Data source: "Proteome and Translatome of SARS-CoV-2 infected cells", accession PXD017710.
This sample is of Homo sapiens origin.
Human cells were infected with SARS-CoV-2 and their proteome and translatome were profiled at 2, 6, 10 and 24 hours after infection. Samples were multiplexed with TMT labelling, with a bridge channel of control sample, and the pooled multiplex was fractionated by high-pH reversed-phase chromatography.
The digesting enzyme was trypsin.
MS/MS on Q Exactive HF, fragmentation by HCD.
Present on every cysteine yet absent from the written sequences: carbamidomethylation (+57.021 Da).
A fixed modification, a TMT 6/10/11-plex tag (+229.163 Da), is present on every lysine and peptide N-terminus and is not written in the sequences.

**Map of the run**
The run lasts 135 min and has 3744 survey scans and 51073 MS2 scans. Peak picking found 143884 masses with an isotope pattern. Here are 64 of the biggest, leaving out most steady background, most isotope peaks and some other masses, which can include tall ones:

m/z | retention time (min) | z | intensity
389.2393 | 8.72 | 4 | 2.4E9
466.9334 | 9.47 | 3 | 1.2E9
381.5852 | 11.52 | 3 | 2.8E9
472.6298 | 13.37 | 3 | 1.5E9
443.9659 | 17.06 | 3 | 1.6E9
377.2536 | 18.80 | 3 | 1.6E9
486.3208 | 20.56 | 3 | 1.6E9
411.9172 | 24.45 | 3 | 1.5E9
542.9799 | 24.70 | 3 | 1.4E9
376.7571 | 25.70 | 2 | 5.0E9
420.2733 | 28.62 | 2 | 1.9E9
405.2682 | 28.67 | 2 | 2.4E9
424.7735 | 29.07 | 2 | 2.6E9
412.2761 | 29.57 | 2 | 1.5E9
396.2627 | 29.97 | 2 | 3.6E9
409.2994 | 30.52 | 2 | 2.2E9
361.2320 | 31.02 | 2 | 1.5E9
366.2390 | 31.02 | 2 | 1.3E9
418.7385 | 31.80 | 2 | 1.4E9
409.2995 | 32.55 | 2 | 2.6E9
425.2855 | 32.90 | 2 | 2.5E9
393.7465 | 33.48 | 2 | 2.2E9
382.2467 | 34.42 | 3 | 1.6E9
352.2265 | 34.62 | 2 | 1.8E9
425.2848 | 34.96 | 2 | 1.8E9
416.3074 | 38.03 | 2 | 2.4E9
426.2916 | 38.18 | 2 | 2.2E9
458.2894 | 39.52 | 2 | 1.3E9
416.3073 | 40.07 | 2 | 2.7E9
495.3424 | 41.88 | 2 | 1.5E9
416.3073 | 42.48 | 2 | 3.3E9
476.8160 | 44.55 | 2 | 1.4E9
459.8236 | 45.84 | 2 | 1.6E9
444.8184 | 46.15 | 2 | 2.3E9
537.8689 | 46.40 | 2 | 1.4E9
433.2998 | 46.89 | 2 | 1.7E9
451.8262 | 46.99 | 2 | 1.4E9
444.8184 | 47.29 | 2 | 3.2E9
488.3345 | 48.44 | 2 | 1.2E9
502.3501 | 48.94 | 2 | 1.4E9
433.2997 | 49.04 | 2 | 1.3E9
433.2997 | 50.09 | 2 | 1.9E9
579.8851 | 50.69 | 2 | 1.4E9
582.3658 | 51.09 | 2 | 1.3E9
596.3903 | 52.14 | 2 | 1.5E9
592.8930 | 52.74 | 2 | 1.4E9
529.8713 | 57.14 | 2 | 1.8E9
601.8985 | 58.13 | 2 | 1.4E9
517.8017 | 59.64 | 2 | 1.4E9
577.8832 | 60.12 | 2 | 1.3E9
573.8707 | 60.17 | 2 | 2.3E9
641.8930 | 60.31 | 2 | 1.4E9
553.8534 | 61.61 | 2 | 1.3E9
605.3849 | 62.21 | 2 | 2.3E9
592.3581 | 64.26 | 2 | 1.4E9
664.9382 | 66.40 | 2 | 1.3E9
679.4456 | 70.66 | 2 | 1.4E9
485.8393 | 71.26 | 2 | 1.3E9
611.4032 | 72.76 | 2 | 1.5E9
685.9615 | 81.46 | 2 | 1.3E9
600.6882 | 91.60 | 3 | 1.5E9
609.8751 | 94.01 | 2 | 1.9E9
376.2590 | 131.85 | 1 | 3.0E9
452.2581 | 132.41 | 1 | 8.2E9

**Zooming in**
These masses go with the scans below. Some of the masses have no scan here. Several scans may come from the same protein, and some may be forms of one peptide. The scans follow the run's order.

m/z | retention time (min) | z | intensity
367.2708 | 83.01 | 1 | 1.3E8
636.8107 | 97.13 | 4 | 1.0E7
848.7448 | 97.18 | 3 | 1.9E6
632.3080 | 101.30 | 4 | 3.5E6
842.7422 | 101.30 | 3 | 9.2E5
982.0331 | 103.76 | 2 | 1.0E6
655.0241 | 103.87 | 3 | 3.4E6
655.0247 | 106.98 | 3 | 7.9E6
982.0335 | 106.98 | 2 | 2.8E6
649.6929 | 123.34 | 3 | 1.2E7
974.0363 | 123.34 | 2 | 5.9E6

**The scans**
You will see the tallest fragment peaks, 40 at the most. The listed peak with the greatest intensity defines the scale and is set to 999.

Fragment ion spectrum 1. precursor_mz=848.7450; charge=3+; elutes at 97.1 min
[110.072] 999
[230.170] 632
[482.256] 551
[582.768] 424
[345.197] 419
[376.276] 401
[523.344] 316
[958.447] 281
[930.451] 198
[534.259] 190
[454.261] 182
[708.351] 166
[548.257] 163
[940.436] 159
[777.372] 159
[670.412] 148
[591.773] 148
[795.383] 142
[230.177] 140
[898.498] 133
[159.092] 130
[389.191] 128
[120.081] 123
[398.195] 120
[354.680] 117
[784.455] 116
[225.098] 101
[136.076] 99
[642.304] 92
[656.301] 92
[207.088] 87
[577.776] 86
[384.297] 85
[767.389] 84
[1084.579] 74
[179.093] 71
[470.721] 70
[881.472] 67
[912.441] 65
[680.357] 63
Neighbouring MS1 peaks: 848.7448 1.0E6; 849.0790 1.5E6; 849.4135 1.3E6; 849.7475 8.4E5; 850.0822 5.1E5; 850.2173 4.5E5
Best candidate: DHPESYHSFMWNNFFK (confidence 99%)
From: Glucosamine-6-phosphate deaminase 1 (GNPDA1, P46926)
Assigned peaks: 376.276 is y1 | 523.344 is y2 | 670.412 is y3 | 784.455 is y4 | 898.498 is y5 | 1084.579 is y6 | 345.197 is b1 | 482.256 is b2 | 708.351 is b4 | 354.680 is b4^2 | 795.383 is b5 | 398.195 is b5^2 | 958.447 is b6 | 548.257 is b7^2 | 591.773 is b8^2 | 881.472 is y5-NH3 | 777.372 is b5-H2O | 389.191 is b5-H2O^2 | 940.436 is b6-H2O | 470.721 is b6-H2O^2 | 582.768 is b8-H2O^2 | 656.301 is b9-H2O^2 | 454.261 is a2 | 680.357 is a4 | 767.389 is a5 | 930.451 is a6 | 207.088 is HS-H2O internal | 225.098 is HS internal | 110.072 is imm H | 120.081 is imm F | 136.076 is imm Y | 159.092 is imm W | 230.170 is intact tag

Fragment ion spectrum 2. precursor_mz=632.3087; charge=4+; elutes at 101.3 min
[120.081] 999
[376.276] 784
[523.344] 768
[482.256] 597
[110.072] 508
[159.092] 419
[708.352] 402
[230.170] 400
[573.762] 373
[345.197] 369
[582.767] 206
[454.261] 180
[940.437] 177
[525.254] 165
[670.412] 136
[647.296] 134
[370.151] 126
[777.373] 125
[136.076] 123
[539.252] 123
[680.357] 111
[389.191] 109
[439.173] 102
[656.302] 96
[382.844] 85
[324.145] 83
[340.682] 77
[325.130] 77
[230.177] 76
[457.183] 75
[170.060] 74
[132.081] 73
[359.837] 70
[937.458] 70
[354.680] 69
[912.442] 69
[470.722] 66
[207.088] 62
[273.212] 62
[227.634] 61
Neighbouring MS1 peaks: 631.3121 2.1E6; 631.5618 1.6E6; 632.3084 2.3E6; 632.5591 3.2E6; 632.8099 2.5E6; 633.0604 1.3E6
Relative to scan 1, the neutral mass is about 18.01 Da lighter. The peaks in common include that scan's b1, b2, b4, b4^2, y1, y2 and y3. Shifted by that mass, divided by the ion's charge: that scan's b5 to 777.373, b5^2 to 389.191, b6 to 940.437, b7^2 to 539.252, b8^2 to 582.767.
Best candidate: DHPES[Dehydrated]YHSFMWNNFFK (confidence 90%)
From: Glucosamine-6-phosphate deaminase 1 (GNPDA1, P46926)
Assigned peaks: 376.276 is y1 | 523.344 is y2 | 670.412 is y3 | 345.197 is b1 | 482.256 is b2 | 708.352 is b4 | 354.680 is b4^2 | 777.373 is b5 | 389.191 is b5^2 | 940.437 is b6 | 470.722 is b6^2 | 539.252 is b7^2 | 359.837 is b7^3 | 582.767 is b8^2 | 656.302 is b9^2 | 573.762 is b8-H2O^2 | 647.296 is b9-H2O^2 | 454.261 is a2 | 680.357 is a4 | 912.442 is a6 | 370.151 is S[Dehydrated]YH internal | 457.183 is S[Dehydrated]YHS internal | 110.072 is imm H | 120.081 is imm F | 136.076 is imm Y | 159.092 is imm W | 230.170 is intact tag

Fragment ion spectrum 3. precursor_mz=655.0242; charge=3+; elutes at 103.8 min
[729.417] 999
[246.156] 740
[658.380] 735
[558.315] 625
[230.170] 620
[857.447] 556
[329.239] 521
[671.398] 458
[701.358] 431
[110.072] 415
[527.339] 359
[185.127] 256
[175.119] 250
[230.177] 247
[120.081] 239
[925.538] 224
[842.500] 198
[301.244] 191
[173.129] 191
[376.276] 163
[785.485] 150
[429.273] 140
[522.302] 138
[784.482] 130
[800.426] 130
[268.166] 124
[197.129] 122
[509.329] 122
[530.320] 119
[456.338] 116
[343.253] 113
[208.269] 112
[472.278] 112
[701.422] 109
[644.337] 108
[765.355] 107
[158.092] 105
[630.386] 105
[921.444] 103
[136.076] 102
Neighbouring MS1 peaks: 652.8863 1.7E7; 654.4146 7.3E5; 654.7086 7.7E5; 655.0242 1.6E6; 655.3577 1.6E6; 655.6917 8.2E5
Best candidate: VPTMALTVGVGTVM[Oxidation]DAR (confidence 99%)
From: Glucosamine-6-phosphate deaminase 1 (GNPDA1, P46926) (or a close relative)
Assigned peaks: 175.119 is y1 | 246.156 is y2 | 765.355 is y7 | 921.444 is y9 | 329.239 is b1 | 527.339 is b3 | 658.380 is b4 | 729.417 is b5 | 842.500 is b6 | 158.092 is y1-NH3 | 701.358 is y7-CH4SO | 800.426 is y8-CH4SO | 857.447 is y9-CH4SO | 644.337 is y13-H2O^2 | 509.329 is b3-H2O | 925.538 is b7-H2O | 301.244 is a1 | 630.386 is a4 | 701.422 is a5 | 185.127 is AL internal | 230.170 is intact tag

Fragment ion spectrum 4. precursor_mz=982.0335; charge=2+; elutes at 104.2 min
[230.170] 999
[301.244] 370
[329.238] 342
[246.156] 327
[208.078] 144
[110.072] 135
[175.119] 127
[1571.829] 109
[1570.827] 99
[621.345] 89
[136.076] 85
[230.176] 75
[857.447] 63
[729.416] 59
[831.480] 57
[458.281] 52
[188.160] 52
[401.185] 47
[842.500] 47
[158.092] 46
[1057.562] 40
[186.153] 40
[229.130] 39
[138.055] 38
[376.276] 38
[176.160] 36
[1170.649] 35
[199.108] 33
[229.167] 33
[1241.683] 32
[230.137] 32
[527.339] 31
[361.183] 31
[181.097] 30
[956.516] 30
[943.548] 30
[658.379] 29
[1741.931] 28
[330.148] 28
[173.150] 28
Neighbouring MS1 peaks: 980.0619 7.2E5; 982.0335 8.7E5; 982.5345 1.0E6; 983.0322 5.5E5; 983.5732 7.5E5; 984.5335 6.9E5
The same neutral mass as scan 3, in a different charge state and at about the same time. The peaks in common include that scan's b1, b3, b4, b5, b6, y1 and y2.
Best candidate: VPTMALTVGVGTVM[Oxidation]DAR (confidence 99%)
From: Glucosamine-6-phosphate deaminase 1 (GNPDA1, P46926) (or a close relative)
Assigned peaks: 175.119 is y1 | 246.156 is y2 | 361.183 is y3 | 329.238 is b1 | 527.339 is b3 | 658.379 is b4 | 729.416 is b5 | 842.500 is b6 | 943.548 is b7 | 158.092 is y1-NH3 | 229.130 is y2-NH3 | 857.447 is y9-CH4SO | 956.516 is y10-CH4SO | 1057.562 is y11-CH4SO | 1170.649 is y12-CH4SO | 1241.683 is y13-CH4SO | 1570.827 is y16-CH4SO | 301.244 is a1 | 330.148 is PTM internal | 401.185 is PTMA internal | 230.170 is intact tag | 1571.829 is y16-CH4SO 13C

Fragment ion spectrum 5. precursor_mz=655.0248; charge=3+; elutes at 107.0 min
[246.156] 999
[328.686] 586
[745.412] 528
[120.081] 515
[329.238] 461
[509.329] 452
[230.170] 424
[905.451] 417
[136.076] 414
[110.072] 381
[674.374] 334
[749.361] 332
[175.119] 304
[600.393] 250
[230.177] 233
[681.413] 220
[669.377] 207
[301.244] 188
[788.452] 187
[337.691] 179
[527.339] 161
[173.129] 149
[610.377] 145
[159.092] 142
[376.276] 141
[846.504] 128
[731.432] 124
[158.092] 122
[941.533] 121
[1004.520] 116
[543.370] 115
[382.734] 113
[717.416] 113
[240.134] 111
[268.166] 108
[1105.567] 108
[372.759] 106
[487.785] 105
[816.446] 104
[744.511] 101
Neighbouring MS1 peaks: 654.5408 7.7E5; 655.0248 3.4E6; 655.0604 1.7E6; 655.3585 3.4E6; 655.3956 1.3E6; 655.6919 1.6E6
Same neutral mass as scan 4, at another charge, but 3 min later. A modification may sit on another residue here, which would move the fragments between the two sites. Recurring here: scan 4's b1, b3, y1 and y2.
Best candidate: VPTM[Oxidation]ALTVGVGTVMDAR (confidence 99%)
From: Glucosamine-6-phosphate deaminase 1 (GNPDA1, P46926) (or a close relative)
Assigned peaks: 175.119 is y1 | 246.156 is y2 | 749.361 is y7 | 905.451 is y9 | 1004.520 is y10 | 1105.567 is y11 | 329.238 is b1 | 527.339 is b3 | 674.374 is b4 | 745.412 is b5 | 158.092 is y1-NH3 | 509.329 is b3-H2O | 610.377 is b4-CH4SO | 681.413 is b5-CH4SO | 941.533 is b7-H2O | 301.244 is a1 | 717.416 is a5 | 230.170 is intact tag

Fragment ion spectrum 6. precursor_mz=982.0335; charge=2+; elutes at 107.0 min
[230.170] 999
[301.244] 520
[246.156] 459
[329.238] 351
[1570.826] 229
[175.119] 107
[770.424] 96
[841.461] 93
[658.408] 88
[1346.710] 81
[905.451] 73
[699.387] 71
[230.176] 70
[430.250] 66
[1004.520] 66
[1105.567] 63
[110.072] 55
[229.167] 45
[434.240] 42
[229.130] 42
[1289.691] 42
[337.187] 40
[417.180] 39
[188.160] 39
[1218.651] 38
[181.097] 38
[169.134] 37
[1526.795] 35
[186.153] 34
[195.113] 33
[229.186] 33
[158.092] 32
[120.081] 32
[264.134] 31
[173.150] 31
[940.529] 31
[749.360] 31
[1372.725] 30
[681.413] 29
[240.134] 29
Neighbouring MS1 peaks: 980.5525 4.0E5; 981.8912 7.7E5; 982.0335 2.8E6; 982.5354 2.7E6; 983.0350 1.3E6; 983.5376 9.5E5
The same precursor as scan 4, but 3 min later. A modification may sit on another residue here, which would move the fragments between the two sites. Shared peaks include that scan's b1, y1 and y2.
Best candidate: VPTM[Oxidation]ALTVGVGTVMDAR (confidence 99%)
From: Glucosamine-6-phosphate deaminase 1 (GNPDA1, P46926) (or a close relative)
Assigned peaks: 175.119 is y1 | 246.156 is y2 | 749.360 is y7 | 905.451 is y9 | 1004.520 is y10 | 1105.567 is y11 | 1218.651 is y12 | 1289.691 is y13 | 329.238 is b1 | 158.092 is y1-NH3 | 229.130 is y2-NH3 | 1372.725 is y14-CH4SO | 1570.826 is y16-CH4SO | 681.413 is b5-CH4SO | 301.244 is a1 | 417.180 is PTM[Oxidation]A internal | 230.170 is intact tag

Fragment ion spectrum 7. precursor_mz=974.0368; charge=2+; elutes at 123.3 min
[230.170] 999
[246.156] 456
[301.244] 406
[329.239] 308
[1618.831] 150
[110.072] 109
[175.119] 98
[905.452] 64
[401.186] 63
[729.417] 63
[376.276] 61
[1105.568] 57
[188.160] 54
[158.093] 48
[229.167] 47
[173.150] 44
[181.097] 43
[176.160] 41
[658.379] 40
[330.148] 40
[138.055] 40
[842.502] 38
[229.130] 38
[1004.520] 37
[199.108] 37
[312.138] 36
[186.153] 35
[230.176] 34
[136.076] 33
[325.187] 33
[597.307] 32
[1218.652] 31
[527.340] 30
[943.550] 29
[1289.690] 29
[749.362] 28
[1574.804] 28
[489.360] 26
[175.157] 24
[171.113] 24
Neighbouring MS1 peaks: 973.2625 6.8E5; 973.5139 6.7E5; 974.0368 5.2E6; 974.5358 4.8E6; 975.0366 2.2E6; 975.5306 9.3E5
Compared with scan 3, the neutral mass is about 15.99 Da lighter. Recurring here: that scan's b1, b3, b4, b5, b6, y1 and y2. Shifted by that mass: scan 3's y7 to 749.362, y9 to 905.452.
Best candidate: VPTMALTVGVGTVMDAR (confidence 99%)
From: Glucosamine-6-phosphate deaminase 1 (GNPDA1, P46926) (or a close relative)
Assigned peaks: 175.119 is y1 | 246.156 is y2 | 749.362 is y7 | 905.452 is y9 | 1004.520 is y10 | 1105.568 is y11 | 1218.652 is y12 | 1289.690 is y13 | 1618.831 is y16 | 329.239 is b1 | 527.340 is b3 | 658.379 is b4 | 729.417 is b5 | 842.502 is b6 | 943.550 is b7 | 158.093 is y1-NH3 | 229.130 is y2-NH3 | 301.244 is a1 | 171.113 is PT-CO internal | 181.097 is PT-H2O internal | 199.108 is PT internal | 312.138 is PTM-H2O internal | 330.148 is PTM internal | 401.186 is PTMA internal | 230.170 is intact tag

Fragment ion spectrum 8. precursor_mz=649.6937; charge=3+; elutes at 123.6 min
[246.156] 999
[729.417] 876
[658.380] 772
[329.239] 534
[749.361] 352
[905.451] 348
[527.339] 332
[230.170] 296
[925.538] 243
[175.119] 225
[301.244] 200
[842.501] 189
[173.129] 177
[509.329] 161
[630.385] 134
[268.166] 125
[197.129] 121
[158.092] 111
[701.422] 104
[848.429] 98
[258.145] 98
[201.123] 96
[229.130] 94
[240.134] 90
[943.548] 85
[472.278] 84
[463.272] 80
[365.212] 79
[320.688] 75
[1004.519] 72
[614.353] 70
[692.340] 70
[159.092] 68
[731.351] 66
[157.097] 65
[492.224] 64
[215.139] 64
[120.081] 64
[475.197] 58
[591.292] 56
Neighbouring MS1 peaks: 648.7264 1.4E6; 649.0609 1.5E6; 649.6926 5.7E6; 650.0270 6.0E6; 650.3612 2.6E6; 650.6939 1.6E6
Same neutral mass as scan 7, in a different charge state and at about the same time. Recurring here: scan 7's b5, b6, b7, y1, y2, y7, y9 and y10.
Best candidate: VPTMALTVGVGTVMDAR (confidence 99%)
From: Glucosamine-6-phosphate deaminase 1 (GNPDA1, P46926) (or a close relative)
Assigned peaks: 175.119 is y1 | 246.156 is y2 | 492.224 is y4 | 591.292 is y5 | 692.340 is y6 | 749.361 is y7 | 848.429 is y8 | 905.451 is y9 | 1004.519 is y10 | 329.239 is b1 | 527.339 is b3 | 658.380 is b4 | 729.417 is b5 | 842.501 is b6 | 943.548 is b7 | 158.092 is y1-NH3 | 229.130 is y2-NH3 | 475.197 is y4-NH3 | 731.351 is y7-H2O | 509.329 is b3-H2O | 925.538 is b7-H2O | 301.244 is a1 | 630.385 is a4 | 701.422 is a5 | 157.097 is VG internal | 173.129 is TV-CO internal | 197.129 is LT-H2O internal | 201.123 is TV internal | 215.139 is LT internal | 240.134 is TVG-H2O internal | 258.145 is TVG internal | 230.170 is intact tag

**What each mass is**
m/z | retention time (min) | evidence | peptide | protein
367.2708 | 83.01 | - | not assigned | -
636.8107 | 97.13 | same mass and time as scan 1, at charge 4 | DHPESYHSFMWNNFFK | GNPDA1
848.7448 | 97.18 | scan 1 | DHPESYHSFMWNNFFK | GNPDA1
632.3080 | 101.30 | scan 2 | DHPES[Dehydrated]YHSFMWNNFFK | GNPDA1
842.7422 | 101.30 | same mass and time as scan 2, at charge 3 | DHPES[Dehydrated]YHSFMWNNFFK | GNPDA1
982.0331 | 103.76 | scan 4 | VPTMALTVGVGTVM[Oxidation]DAR | GNPDA1 (or a close relative)
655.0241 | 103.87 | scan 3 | VPTMALTVGVGTVM[Oxidation]DAR | GNPDA1 (or a close relative)
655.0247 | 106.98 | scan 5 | VPTM[Oxidation]ALTVGVGTVMDAR | GNPDA1 (or a close relative)
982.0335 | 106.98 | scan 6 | VPTM[Oxidation]ALTVGVGTVMDAR | GNPDA1 (or a close relative)
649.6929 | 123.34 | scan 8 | VPTMALTVGVGTVMDAR | GNPDA1 (or a close relative)
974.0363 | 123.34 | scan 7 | VPTMALTVGVGTVMDAR | GNPDA1 (or a close relative)

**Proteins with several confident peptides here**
- Scans 1, 2, 3, 4, 5, 6, 7 and 8: 2 peptides of Glucosamine-6-phosphate deaminase 1 (GNPDA1, P46926). These scans cover residues 80-95 and 181-197 of its 289 residues. 1 of the peptides could also come from a close relative.